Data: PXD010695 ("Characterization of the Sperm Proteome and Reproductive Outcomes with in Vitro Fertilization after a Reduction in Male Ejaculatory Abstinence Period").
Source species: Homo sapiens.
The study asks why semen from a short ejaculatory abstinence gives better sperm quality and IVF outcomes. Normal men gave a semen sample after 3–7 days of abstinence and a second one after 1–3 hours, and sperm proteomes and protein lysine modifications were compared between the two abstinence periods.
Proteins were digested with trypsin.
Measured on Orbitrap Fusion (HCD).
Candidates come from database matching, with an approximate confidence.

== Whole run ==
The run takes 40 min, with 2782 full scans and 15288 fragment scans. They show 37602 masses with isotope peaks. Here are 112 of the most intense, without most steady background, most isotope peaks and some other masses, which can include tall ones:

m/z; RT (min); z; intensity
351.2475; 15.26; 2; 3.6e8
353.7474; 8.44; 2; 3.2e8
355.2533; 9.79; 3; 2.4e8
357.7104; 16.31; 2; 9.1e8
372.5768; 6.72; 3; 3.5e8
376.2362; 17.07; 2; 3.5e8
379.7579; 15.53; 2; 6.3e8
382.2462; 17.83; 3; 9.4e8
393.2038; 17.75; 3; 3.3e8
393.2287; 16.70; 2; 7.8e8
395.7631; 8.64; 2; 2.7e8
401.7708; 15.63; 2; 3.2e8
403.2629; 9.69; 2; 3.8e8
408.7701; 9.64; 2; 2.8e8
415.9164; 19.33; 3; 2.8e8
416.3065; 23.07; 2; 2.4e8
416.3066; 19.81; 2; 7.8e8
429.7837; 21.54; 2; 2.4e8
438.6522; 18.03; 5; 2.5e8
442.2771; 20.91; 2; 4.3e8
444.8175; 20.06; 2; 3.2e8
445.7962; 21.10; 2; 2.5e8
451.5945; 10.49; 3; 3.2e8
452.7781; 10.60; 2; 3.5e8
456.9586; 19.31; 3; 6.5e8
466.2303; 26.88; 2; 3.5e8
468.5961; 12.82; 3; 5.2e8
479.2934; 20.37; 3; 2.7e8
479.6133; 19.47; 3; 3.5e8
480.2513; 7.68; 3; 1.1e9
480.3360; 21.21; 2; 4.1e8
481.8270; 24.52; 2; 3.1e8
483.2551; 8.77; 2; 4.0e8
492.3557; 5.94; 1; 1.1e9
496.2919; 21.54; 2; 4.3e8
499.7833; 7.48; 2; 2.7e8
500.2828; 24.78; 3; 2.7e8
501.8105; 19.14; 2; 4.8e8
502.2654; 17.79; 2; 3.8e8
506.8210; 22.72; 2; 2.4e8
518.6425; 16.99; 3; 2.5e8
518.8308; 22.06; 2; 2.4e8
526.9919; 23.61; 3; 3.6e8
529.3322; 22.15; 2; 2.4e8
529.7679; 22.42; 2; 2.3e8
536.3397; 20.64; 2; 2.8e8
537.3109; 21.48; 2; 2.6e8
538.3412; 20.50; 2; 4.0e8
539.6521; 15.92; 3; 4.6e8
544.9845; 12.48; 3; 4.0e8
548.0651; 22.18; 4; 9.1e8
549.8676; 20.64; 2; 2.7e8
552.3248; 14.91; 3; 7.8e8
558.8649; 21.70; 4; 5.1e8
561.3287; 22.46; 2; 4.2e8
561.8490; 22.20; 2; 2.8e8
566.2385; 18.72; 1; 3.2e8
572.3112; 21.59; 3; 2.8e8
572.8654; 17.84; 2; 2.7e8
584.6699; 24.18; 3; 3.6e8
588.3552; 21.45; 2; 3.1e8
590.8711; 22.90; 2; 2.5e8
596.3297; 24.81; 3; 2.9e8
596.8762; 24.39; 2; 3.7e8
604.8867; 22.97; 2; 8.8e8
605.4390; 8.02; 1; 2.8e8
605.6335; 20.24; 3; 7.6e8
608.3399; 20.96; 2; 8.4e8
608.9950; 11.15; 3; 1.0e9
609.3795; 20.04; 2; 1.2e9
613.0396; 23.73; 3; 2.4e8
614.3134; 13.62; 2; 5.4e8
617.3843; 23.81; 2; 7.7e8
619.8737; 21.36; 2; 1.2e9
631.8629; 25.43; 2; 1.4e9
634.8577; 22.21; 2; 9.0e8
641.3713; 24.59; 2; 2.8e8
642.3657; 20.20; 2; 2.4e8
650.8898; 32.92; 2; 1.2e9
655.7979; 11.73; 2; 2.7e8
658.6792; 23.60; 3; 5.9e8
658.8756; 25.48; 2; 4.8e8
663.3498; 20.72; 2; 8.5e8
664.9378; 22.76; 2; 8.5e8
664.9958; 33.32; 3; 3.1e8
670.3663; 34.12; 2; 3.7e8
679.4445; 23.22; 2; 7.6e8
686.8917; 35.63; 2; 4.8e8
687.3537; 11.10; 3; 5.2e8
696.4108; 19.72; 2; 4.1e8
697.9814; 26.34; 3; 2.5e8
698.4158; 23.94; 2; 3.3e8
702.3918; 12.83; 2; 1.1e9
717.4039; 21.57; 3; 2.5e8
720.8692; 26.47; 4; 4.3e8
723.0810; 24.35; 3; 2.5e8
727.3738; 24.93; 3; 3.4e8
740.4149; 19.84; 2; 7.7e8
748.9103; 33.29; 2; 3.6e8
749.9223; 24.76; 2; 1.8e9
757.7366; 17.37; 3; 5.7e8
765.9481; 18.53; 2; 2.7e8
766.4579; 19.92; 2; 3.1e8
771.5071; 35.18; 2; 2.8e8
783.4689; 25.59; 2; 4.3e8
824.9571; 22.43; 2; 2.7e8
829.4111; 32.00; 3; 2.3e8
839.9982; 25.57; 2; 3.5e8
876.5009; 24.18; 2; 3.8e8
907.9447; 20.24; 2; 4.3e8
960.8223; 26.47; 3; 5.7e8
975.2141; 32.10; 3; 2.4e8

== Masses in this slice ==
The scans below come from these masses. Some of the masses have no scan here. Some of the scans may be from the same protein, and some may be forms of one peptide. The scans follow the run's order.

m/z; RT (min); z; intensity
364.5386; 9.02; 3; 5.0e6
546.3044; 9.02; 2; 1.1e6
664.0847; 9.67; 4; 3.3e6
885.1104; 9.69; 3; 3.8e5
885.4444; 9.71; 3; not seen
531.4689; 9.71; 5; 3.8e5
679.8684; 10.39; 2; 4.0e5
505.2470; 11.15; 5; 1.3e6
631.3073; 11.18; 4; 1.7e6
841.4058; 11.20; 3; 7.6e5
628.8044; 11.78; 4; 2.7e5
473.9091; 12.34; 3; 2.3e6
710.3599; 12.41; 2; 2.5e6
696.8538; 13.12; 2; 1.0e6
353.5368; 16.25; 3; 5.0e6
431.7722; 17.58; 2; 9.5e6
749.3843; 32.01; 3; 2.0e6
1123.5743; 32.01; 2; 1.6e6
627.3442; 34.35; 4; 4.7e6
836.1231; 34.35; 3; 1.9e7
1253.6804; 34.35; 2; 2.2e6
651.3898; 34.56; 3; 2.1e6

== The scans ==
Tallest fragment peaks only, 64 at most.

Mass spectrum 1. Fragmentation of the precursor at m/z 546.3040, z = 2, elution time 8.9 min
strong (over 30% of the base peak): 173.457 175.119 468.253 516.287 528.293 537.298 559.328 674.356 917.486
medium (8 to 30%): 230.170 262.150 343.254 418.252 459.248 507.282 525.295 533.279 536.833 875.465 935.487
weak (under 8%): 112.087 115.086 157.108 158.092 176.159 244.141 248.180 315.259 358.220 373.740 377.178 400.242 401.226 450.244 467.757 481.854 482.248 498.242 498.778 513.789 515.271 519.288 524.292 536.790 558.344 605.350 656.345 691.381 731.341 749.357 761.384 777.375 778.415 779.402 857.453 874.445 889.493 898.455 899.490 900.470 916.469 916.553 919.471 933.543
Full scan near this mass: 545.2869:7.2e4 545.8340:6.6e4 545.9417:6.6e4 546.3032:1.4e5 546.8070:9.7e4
Assigned peaks: 175.12 = y1 | 418.25 = y3 | 533.28 = y4 | 749.36 = y6 | 343.25 = b1 | 559.33 = b3 | 674.36 = b4 | 761.38 = b5 | 917.49 = b6 | 459.25 = b6++ | 157.11 = y1-H2O | 158.09 = y1-NH3 | 400.24 = y3-H2O | 401.23 = y3-NH3 | 515.27 = y4-H2O | 731.34 = y6-H2O | 656.35 = b4-H2O | 900.47 = b6-NH3 | 450.24 = b6-H2O++ | 315.26 = a1 | 889.49 = a6 | 537.30 = precursor-H2O++ | 244.14 = SR internal | 112.09 = imm(R-NH3) | 230.17 = cleaved tag
Peptide call: [TMT6plex]-ITDDSRR (prob. 0.85)
From: Filamin-B (FLNB, O75369)

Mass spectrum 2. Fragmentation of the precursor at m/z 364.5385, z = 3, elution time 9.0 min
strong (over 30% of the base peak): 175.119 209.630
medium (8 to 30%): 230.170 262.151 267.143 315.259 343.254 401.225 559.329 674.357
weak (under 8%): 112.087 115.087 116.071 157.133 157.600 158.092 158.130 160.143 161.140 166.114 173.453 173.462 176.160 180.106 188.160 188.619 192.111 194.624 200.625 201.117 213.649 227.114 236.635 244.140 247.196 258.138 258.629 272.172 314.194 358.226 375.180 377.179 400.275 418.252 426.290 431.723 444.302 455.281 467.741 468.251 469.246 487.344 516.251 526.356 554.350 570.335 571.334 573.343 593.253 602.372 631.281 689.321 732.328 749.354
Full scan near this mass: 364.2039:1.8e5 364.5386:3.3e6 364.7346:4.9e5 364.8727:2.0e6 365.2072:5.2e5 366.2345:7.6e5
The same neutral mass as scan 1, at another charge and at about the same time. Shared peaks include scan 1's b1, b3, b4, y1, y3 and y6.
Assigned peaks: 175.12 = y1 | 166.11 = y2++ | 418.25 = y3 | 209.63 = y3++ | 267.14 = y4++ | 749.35 = y6 | 375.18 = y6++ | 343.25 = b1 | 444.30 = b2 | 559.33 = b3 | 674.36 = b4 | 158.09 = y1-NH3 | 314.19 = y2-NH3 | 157.60 = y2-NH3++ | 401.23 = y3-NH3 | 200.63 = y3-H2O++ | 201.12 = y3-NH3++ | 516.25 = y4-NH3 | 258.14 = y4-H2O++ | 258.63 = y4-NH3++ | 631.28 = y5-NH3 | 732.33 = y6-NH3 | 426.29 = b2-H2O | 315.26 = a1 | 244.14 = SR internal | 112.09 = imm(R-NH3) | 230.17 = cleaved tag
Peptide call: [TMT6plex]-ITDDSRR (prob. 0.99)
From: Filamin-B (FLNB, O75369)

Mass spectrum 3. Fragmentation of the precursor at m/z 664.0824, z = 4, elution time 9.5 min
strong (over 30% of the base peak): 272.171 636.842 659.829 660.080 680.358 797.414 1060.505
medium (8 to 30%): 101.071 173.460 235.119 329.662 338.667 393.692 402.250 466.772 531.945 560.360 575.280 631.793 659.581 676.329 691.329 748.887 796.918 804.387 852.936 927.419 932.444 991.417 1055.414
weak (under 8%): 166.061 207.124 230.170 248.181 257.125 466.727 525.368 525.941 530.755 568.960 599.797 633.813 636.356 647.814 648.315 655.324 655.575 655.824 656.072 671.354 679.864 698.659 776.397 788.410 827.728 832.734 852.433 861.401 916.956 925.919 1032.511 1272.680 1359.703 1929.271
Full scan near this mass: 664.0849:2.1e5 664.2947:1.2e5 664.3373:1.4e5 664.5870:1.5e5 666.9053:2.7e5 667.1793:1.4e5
Assigned peaks: 560.36 = y3 | 402.25 = y5++ | 466.77 = y6++ | 1272.68 = y9 | 636.84 = y9++ | 1359.70 = y10 | 680.36 = y10++ | 748.89 = y11++ | 797.41 = y12++ | 531.95 = y12+++ | 575.28 = b3 | 676.33 = b4 | 804.39 = b5 | 932.44 = b6 | 1060.51 = b7 | 647.81 = b9++ | 691.33 = b10++ | 861.40 = b13++ | 925.92 = b14++ | 698.66 = b16+++ | 272.17 = y3-NH3++ | 671.35 = y10-H2O++ | 788.41 = y12-H2O++ | 852.43 = y13-H2O++ | 852.94 = y13-NH3++ | 916.96 = y14-NH3++ | 776.40 = a5 | 1032.51 = a7 | 659.58 = precursor-H2O++++ | 659.83 = precursor-NH3++++ | 207.12 = PH-CO internal | 235.12 = PH internal | 257.13 = QQ internal | 101.07 = imm(Q) | 230.17 = cleaved tag | 648.32 = b9++ iso1 | 660.08 = precursor-NH3++++ iso1
Peptide call: [TMT6plex]-GC[Carbamidomethyl]QTQQQPHSPQN[Deamidated]ESRPSK[TMT6plex] (prob. 0.90); or [TMT6plex]-GC[Carbamidomethyl]QTQQQPHSPQ[Deamidated]NESRPSK[TMT6plex] (prob. 0.05)
The fragments leave the site open.
From: Sperm mitochondrial-associated cysteine-rich protein (SMCP, P49901)

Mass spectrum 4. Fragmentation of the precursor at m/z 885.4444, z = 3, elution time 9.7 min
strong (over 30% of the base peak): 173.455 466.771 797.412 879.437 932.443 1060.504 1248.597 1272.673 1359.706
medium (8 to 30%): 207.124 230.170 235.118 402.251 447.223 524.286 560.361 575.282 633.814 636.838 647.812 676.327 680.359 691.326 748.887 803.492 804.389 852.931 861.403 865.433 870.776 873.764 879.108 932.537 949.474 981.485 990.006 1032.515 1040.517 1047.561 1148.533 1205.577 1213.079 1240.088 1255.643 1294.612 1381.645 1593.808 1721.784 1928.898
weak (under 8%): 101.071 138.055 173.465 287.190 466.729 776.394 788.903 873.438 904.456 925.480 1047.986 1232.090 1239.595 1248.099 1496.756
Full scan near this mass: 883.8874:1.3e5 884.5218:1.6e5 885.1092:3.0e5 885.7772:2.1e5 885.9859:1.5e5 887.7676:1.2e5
Assigned peaks: 560.36 = y3 | 803.49 = y5 | 402.25 = y5++ | 932.54 = y6 | 466.77 = y6++ | 1047.56 = y7 | 524.29 = y7++ | 1272.67 = y9 | 636.84 = y9++ | 1359.71 = y10 | 680.36 = y10++ | 1496.76 = y11 | 748.89 = y11++ | 1593.81 = y12 | 797.41 = y12++ | 925.48 = y14++ | 287.19 = b1 | 447.22 = b2 | 575.28 = b3 | 676.33 = b4 | 804.39 = b5 | 932.44 = b6 | 1060.50 = b7 | 1294.61 = b9 | 647.81 = b9++ | 1381.65 = b10 | 691.33 = b10++ | 1721.78 = b13 | 861.40 = b13++ | 1255.64 = y9-NH3 | 788.90 = y12-NH3++ | 852.93 = y13-NH3++ | 776.39 = a5 | 904.46 = a6 | 1032.52 = a7 | 879.11 = precursor-H2O+++ | 879.44 = precursor-NH3+++ | 207.12 = PH-CO internal | 235.12 = PH internal | 101.07 = imm(Q) | 230.17 = cleaved tag
Peptide call: [TMT6plex]-GC[Carbamidomethyl]QTQQQPHSPQN[Deamidated]ESRPSK[TMT6plex] picked at isotope +1 (prob. 0.90)
From: Sperm mitochondrial-associated cysteine-rich protein (SMCP, P49901)

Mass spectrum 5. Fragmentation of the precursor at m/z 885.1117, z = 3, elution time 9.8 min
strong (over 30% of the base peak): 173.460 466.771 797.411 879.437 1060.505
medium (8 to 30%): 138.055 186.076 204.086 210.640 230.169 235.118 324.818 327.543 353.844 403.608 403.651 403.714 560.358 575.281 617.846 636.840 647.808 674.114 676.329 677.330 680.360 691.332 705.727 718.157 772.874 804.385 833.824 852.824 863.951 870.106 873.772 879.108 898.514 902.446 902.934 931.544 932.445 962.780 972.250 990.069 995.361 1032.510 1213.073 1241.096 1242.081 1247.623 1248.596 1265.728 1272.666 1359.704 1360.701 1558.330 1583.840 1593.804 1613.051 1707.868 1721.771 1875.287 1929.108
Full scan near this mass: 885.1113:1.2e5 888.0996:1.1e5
Same neutral mass as scan 3, in a different charge state and at about the same time. Shared peaks include that scan's b10++, y3, y6++, y9, y9++, y10, y10++ and y12++.
Assigned peaks: 560.36 = y3 | 466.77 = y6++ | 1272.67 = y9 | 636.84 = y9++ | 1359.70 = y10 | 680.36 = y10++ | 1593.80 = y12 | 797.41 = y12++ | 575.28 = b3 | 676.33 = b4 | 804.39 = b5 | 932.45 = b6 | 1060.51 = b7 | 647.81 = b9++ | 691.33 = b10++ | 1721.77 = b13 | 1032.51 = a7 | 879.11 = precursor-H2O+++ | 879.44 = precursor-NH3+++ | 235.12 = PH internal | 230.17 = cleaved tag | 1360.70 = y10 iso1
Peptide call: [TMT6plex]-GC[Carbamidomethyl]QTQQQPHSPQN[Deamidated]ESRPSK[TMT6plex] (prob. 0.90); or [TMT6plex]-GC[Carbamidomethyl]QTQQQPHSPQ[Deamidated]NESRPSK[TMT6plex] (prob. 0.05)
The fragments leave the site open.
From: Sperm mitochondrial-associated cysteine-rich protein (SMCP, P49901)

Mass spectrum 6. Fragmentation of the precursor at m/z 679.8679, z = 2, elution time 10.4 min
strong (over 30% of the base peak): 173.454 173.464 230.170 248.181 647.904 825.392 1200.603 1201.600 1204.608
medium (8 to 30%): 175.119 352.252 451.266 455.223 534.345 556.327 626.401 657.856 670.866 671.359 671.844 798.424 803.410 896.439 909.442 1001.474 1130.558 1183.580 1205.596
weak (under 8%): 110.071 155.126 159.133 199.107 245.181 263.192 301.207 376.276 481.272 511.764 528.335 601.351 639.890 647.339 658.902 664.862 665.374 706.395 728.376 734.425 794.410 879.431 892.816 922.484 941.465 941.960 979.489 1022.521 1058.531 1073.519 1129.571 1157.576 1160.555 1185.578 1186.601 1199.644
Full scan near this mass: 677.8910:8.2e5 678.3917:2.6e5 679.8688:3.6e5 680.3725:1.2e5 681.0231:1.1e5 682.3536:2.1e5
Assigned peaks: 376.28 = y1 | 534.35 = y3 | 671.36 = y4 | 728.38 = y5 | 1058.53 = y8 | 301.21 = b1 | 825.39 = b6 | 670.87 = precursor-H2O++ | 230.17 = cleaved tag
Peptide call: [TMT6plex]-ATQTGDASK[TMT6plex] + a sodium ion in place of a proton (+21.982 Da) (site open) (prob. 0.40)
From: Filamin-B (FLNB, O75369), if the peptide is right

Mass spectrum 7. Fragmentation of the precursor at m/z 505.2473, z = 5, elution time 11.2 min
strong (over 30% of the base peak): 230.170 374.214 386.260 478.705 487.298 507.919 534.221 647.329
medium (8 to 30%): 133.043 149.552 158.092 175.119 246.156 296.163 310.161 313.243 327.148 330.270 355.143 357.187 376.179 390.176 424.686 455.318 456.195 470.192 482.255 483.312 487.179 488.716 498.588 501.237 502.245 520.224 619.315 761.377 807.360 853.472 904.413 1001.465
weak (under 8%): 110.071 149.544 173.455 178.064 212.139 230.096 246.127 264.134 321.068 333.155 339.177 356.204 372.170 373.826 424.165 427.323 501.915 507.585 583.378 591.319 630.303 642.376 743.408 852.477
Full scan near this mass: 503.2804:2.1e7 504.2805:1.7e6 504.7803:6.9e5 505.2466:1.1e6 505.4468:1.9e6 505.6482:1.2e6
Assigned peaks: 175.12 = y1 | 246.16 = y2 | 374.21 = y3 | 487.30 = y4 | 647.33 = y5 | 807.36 = y6 | 904.41 = y7 | 1001.47 = y8 | 501.24 = y8++ | 482.26 = b2 | 619.32 = b3 | 310.16 = b3++ | 390.18 = b4++ | 470.19 = b5++ | 534.22 = b6++ | 761.38 = b8++ | 507.92 = b8+++ | 158.09 = y1-NH3 | 356.20 = y3-H2O | 357.19 = y3-NH3 | 630.30 = y5-NH3 | 591.32 = a3 | 321.07 = C[Carbamidomethyl]C[Carbamidomethyl] internal | 355.14 = PPC[Carbamidomethyl] internal | 427.32 = PK[TMT6plex]-CO internal | 455.32 = PK[TMT6plex] internal | 583.38 = QPK[TMT6plex] internal | 743.41 = C[Carbamidomethyl]QPK[TMT6plex] internal | 110.07 = imm(H) | 133.04 = imm(C(cam)) | 230.17 = cleaved tag
Peptide call: [TMT6plex]-HN[Deamidated]HC[Carbamidomethyl]C[Carbamidomethyl]QPK[TMT6plex]PPC[Carbamidomethyl]C[Carbamidomethyl]IQAR (prob. 0.98)
From: Sperm mitochondrial-associated cysteine-rich protein (SMCP, P49901)

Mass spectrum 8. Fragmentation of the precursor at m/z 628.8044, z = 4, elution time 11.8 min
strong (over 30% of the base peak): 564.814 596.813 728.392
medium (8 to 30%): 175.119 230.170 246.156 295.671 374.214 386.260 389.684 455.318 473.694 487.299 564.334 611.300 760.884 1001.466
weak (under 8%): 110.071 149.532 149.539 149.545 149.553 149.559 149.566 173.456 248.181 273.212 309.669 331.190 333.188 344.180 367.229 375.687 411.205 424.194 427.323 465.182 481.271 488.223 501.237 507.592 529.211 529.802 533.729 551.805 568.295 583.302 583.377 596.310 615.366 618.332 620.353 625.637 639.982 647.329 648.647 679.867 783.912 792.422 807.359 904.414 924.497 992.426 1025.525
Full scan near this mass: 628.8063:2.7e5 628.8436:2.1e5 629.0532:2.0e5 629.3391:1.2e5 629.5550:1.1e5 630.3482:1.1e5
Compared with scan 7, this peptide measures about 10.01 Da lighter. The peaks in common include that scan's y2, y3, y4, y5, y6, y7, y8 and y8++. Moved by the same mass, divided by the ion's charge: scan 7's b5++ to 465.18, b6++ to 529.21.
Assigned peaks: 175.12 = y1 | 246.16 = y2 | 374.21 = y3 | 487.30 = y4 | 647.33 = y5 | 807.36 = y6 | 904.41 = y7 | 1001.47 = y8 | 501.24 = y8++ | 679.87 = y9++ | 728.39 = y10++ | 792.42 = y11++ | 367.23 = b1 | 481.27 = b2 | 618.33 = b3 | 309.67 = b3++ | 465.18 = b5++ | 529.21 = b6++ | 783.91 = y11-NH3++ | 583.38 = QPK[TMT6plex] internal | 110.07 = imm(H) | 230.17 = cleaved tag
Peptide call: [TMT6plex]-HNHC[Trioxidation]C[Carbamidomethyl]QPK[TMT6plex]PPC[Carbamidomethyl]C[Carbamidomethyl]IQAR (prob. 0.90)
From: Sperm mitochondrial-associated cysteine-rich protein (SMCP, P49901)

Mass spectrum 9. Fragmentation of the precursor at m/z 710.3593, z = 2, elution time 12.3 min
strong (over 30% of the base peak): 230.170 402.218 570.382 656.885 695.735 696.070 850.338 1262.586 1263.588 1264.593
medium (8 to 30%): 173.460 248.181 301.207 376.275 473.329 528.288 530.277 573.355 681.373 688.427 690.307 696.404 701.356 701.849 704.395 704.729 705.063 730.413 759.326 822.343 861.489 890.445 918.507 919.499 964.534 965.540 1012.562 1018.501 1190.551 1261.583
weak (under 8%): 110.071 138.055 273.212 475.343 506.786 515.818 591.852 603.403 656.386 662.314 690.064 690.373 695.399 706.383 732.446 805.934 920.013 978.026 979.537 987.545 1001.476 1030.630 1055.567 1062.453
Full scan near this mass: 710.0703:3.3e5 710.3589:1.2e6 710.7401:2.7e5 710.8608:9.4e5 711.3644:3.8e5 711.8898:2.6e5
Assigned peaks: 376.28 = y1 | 473.33 = y2 | 570.38 = y3 | 730.41 = y4 | 890.45 = y5 | 1018.50 = y6 | 402.22 = b2 | 530.28 = b3 | 690.31 = b4 | 850.34 = b5 | 1001.48 = y6-NH3 | 662.31 = a4 | 822.34 = a5 | 701.36 = precursor-H2O++ | 701.85 = precursor-NH3++ | 230.17 = cleaved tag
Peptide call: [TMT6plex]-GN[Deamidated]QC[Carbamidomethyl]C[Carbamidomethyl]PPK[TMT6plex] (prob. 0.98)
From: Sperm mitochondrial-associated cysteine-rich protein (SMCP, P49901)

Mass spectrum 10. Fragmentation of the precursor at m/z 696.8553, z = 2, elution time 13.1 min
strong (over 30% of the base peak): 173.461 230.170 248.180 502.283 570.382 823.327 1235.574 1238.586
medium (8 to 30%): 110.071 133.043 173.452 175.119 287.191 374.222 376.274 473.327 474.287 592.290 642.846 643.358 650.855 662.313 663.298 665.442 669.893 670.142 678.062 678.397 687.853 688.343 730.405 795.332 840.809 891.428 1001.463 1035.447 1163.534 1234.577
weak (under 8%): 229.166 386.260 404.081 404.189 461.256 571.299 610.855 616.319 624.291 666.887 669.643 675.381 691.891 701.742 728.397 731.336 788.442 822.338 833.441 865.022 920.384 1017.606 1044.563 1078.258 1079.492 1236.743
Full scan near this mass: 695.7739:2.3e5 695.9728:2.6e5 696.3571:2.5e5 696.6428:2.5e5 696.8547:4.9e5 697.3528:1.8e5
Assigned peaks: 376.27 = y1 | 473.33 = y2 | 570.38 = y3 | 730.41 = y4 | 287.19 = b1 | 374.22 = b2 | 663.30 = b4 | 823.33 = b5 | 920.38 = b6 | 795.33 = a5 | 687.85 = precursor-H2O++ | 688.34 = precursor-NH3++ | 133.04 = imm(C(cam)) | 230.17 = cleaved tag
Peptide call: [TMT6plex]-GSQ[Deamidated]C[Carbamidomethyl]C[Carbamidomethyl]PPK[TMT6plex] (prob. 0.80); or [TMT6plex]-GSQC[Carbamidomethyl]C[Carbamidomethyl]PPK[TMT6plex] picked at isotope +1 (prob. 0.20)
The extra dalton could be deamidation or an isotope peak.
From: Sperm mitochondrial-associated cysteine-rich protein (SMCP, P49901)

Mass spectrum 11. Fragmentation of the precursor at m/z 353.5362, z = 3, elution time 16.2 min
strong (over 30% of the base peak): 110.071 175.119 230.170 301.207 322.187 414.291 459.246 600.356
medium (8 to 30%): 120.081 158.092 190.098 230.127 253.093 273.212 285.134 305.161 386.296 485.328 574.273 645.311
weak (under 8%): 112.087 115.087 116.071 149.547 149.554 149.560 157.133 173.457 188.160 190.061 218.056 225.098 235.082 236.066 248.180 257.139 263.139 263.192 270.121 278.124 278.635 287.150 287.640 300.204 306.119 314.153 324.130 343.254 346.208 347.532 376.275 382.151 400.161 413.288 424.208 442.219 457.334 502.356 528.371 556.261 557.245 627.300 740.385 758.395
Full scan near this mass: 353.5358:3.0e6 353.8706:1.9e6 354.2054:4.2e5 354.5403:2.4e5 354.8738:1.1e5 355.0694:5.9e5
Assigned peaks: 175.12 = y1 | 322.19 = y2 | 459.25 = y3 | 230.13 = y3++ | 574.27 = y4 | 287.64 = y4++ | 645.31 = y5 | 758.40 = y6 | 301.21 = b1 | 414.29 = b2 | 485.33 = b3 | 600.36 = b4 | 158.09 = y1-NH3 | 305.16 = y2-NH3 | 442.22 = y3-NH3 | 556.26 = y4-H2O | 557.25 = y4-NH3 | 278.64 = y4-H2O++ | 627.30 = y5-H2O | 314.15 = y5-H2O++ | 740.39 = y6-H2O | 273.21 = a1 | 386.30 = a2 | 457.33 = a3 | 347.53 = precursor-H2O+++ | 225.10 = DH-CO internal | 253.09 = DH internal | 257.14 = HF-CO internal | 285.13 = HF internal | 324.13 = ADH internal | 400.16 = DHF internal | 110.07 = imm(H) | 112.09 = imm(R-NH3) | 120.08 = imm(F) | 230.17 = cleaved tag
Peptide call: [TMT6plex]-ALADHFR (prob. 0.99)
From: Klotho (KL, Q9UEF7)

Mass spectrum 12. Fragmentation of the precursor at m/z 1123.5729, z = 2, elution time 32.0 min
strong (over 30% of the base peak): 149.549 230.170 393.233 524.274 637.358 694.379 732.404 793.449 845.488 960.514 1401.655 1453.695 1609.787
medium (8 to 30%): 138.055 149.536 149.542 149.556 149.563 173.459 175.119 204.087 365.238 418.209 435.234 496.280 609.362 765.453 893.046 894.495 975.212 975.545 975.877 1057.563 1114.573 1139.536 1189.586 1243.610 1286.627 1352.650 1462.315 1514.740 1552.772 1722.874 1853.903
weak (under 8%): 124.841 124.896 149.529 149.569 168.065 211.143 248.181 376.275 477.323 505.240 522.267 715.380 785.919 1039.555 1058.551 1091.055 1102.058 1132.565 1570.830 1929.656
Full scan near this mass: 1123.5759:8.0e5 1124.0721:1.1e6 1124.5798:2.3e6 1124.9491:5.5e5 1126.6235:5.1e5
Assigned peaks: 175.12 = y1 | 435.23 = y3 | 522.27 = y4 | 732.40 = y6 | 845.49 = y7 | 960.51 = y8 | 1132.57 = y10 | 1189.59 = y11 | 1352.65 = y12 | 1453.70 = y13 | 1552.77 = y14 | 1609.79 = y15 | 1722.87 = y16 | 1853.90 = y17 | 393.23 = b1 | 524.27 = b2 | 637.36 = b3 | 694.38 = b4 | 793.45 = b5 | 894.50 = b6 | 1057.56 = b7 | 1114.57 = b8 | 1286.63 = b10 | 1401.66 = b11 | 1514.74 = b12 | 418.21 = y3-NH3 | 505.24 = y4-NH3 | 715.38 = y6-NH3 | 1039.56 = b7-H2O | 365.24 = a1 | 496.28 = a2 | 609.36 = a3 | 765.45 = a5 | 211.14 = IP internal | 230.17 = cleaved tag
Peptide call: [TMT6plex]-YMIGVTYGGDDIPLSPYR (prob. 0.99)
From: Filamin-B (FLNB, O75369)

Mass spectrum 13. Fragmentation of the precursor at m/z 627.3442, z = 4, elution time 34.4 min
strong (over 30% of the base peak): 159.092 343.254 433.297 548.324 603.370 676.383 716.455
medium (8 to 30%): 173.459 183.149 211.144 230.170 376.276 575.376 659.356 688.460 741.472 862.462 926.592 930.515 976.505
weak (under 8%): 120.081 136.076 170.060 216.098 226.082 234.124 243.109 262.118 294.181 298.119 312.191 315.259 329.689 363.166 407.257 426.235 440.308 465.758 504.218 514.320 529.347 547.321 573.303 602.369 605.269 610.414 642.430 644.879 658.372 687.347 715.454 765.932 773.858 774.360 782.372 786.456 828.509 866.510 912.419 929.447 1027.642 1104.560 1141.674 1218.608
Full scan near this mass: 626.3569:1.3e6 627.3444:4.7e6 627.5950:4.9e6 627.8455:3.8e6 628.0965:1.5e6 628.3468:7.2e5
Assigned peaks: 376.28 = y1 | 433.30 = y2 | 548.32 = y3 | 676.38 = y4 | 862.46 = y5 | 976.51 = y6 | 1104.56 = y7 | 1218.61 = y8 | 343.25 = b1 | 440.31 = b2 | 603.37 = b3 | 716.46 = b4 | 926.59 = b6 | 1027.64 = b7 | 1141.67 = b8 | 658.37 = y4-H2O | 659.36 = y4-NH3 | 329.69 = y4-H2O++ | 782.37 = y11-NH3++ | 315.26 = a1 | 575.38 = a3 | 688.46 = a4 | 183.15 = LP-CO internal | 211.14 = LP internal | 216.10 = TN internal | 234.12 = NF-CO internal | 243.11 = NQ internal | 262.12 = NF internal | 294.18 = PIT-H2O internal | 312.19 = PIT internal | 363.17 = TNF internal | 426.24 = PITN internal | 504.22 = NFNQ internal | 573.30 = PITNF internal | 687.35 = PITNFN internal | 120.08 = imm(F) | 136.08 = imm(Y) | 159.09 = imm(W) | 230.17 = cleaved tag
Peptide call: [TMT6plex]-IPYLPITNFNQNWQDGK[TMT6plex] (prob. 0.99)
From: Filamin-B (FLNB, O75369)

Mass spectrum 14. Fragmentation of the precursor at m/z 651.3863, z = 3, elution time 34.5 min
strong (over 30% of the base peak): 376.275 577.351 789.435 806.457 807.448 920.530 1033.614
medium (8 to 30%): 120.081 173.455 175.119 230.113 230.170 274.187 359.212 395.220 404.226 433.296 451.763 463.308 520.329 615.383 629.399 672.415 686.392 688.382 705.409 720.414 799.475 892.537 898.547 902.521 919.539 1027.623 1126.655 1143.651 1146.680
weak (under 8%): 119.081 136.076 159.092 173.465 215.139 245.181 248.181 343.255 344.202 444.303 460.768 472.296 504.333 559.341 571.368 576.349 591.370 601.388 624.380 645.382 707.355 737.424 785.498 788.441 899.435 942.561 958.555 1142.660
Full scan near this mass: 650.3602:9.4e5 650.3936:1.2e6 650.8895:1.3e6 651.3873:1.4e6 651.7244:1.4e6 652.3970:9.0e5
Assigned peaks: 376.28 = y1 | 463.31 = y2 | 520.33 = y3 | 577.35 = y4 | 705.41 = y5 | 806.46 = y6 | 919.54 = y7 | 444.30 = b2 | 591.37 = b3 | 720.41 = b4 | 807.45 = b5 | 920.53 = b6 | 1033.61 = b7 | 559.34 = y4-H2O | 688.38 = y5-NH3 | 344.20 = y5-H2O++ | 788.44 = y6-H2O | 395.22 = y6-NH3++ | 451.76 = y7-NH3++ | 789.44 = b5-H2O | 902.52 = b6-H2O | 892.54 = a6 | 645.38 = precursor-H2O+++ | 215.14 = LT internal | 230.11 = TQ internal | 120.08 = imm(F) | 230.17 = cleaved tag
Peptide call: [TMT6plex]-TLFESLLLTQGGSK[TMT6plex] (prob. 0.98)
From: Dynein axonemal heavy chain 12 (DNAH12, Q6ZR08)
Another precursor seems to contribute: [TMT6plex]-EIVDLVLDR [z=2] - 175.12 = y1 | 472.30 = b2 | 571.37 = b3 | 615.38 = y5 | 686.39 = b4 | 799.48 = b5 | 898.55 = b6 | 942.56 = y8 | 1126.66 = b8

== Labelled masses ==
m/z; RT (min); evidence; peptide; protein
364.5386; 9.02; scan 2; [TMT6plex]-ITDDSRR; FLNB
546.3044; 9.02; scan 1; [TMT6plex]-ITDDSRR; FLNB
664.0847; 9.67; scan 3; [TMT6plex]-GC[Carbamidomethyl]QTQQQPHSPQN[Deamidated]ESRPSK[TMT6plex] (site uncertain); SMCP
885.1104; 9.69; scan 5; [TMT6plex]-GC[Carbamidomethyl]QTQQQPHSPQN[Deamidated]ESRPSK[TMT6plex] (site uncertain); SMCP
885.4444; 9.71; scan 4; [TMT6plex]-GC[Carbamidomethyl]QTQQQPHSPQN[Deamidated]ESRPSK[TMT6plex] picked at isotope +1; SMCP
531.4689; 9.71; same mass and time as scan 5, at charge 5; [TMT6plex]-GC[Carbamidomethyl]QTQQQPHSPQN[Deamidated]ESRPSK[TMT6plex] (site uncertain); SMCP
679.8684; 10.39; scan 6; [TMT6plex]-ATQTGDASK[TMT6plex] plus a sodium ion in place of a proton (+21.982 Da), site not determined (only a guess); FLNB, if the peptide is right
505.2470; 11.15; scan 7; [TMT6plex]-HN[Deamidated]HC[Carbamidomethyl]C[Carbamidomethyl]QPK[TMT6plex]PPC[Carbamidomethyl]C[Carbamidomethyl]IQAR; SMCP
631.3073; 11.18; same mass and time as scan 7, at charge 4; [TMT6plex]-HN[Deamidated]HC[Carbamidomethyl]C[Carbamidomethyl]QPK[TMT6plex]PPC[Carbamidomethyl]C[Carbamidomethyl]IQAR; SMCP
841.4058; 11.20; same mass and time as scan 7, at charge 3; [TMT6plex]-HN[Deamidated]HC[Carbamidomethyl]C[Carbamidomethyl]QPK[TMT6plex]PPC[Carbamidomethyl]C[Carbamidomethyl]IQAR; SMCP
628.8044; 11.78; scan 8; [TMT6plex]-HNHC[Trioxidation]C[Carbamidomethyl]QPK[TMT6plex]PPC[Carbamidomethyl]C[Carbamidomethyl]IQAR; SMCP
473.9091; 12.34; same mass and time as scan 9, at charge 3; [TMT6plex]-GN[Deamidated]QC[Carbamidomethyl]C[Carbamidomethyl]PPK[TMT6plex]; SMCP
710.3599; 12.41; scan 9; [TMT6plex]-GN[Deamidated]QC[Carbamidomethyl]C[Carbamidomethyl]PPK[TMT6plex]; SMCP
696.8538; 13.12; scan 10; [TMT6plex]-GSQ[Deamidated]C[Carbamidomethyl]C[Carbamidomethyl]PPK[TMT6plex] (uncertain); SMCP
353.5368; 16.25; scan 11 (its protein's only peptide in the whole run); [TMT6plex]-ALADHFR; KL (rests on one peptide)
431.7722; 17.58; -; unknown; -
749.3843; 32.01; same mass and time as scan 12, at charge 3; [TMT6plex]-YMIGVTYGGDDIPLSPYR; FLNB
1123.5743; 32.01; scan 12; [TMT6plex]-YMIGVTYGGDDIPLSPYR; FLNB
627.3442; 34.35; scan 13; [TMT6plex]-IPYLPITNFNQNWQDGK[TMT6plex]; FLNB
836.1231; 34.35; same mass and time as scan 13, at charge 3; [TMT6plex]-IPYLPITNFNQNWQDGK[TMT6plex]; FLNB
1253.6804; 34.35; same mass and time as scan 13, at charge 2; [TMT6plex]-IPYLPITNFNQNWQDGK[TMT6plex]; FLNB
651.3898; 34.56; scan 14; [TMT6plex]-TLFESLLLTQGGSK[TMT6plex]; DNAH12

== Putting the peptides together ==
- Scans 1, 2, 12 and 13: 3 peptides of Filamin-B (FLNB, O75369). These scans cover residues 153-169, 1588-1605 and 1908-1914 of its 2602 residues. Scan 6 may belong here too.
- Scans 3, 4, 5, 7, 8, 9 and 10: 4 peptides of Sperm mitochondrial-associated cysteine-rich protein (SMCP, P49901). These scans cover residues 31-38, 47-70 and 98-116 of its 116 residues.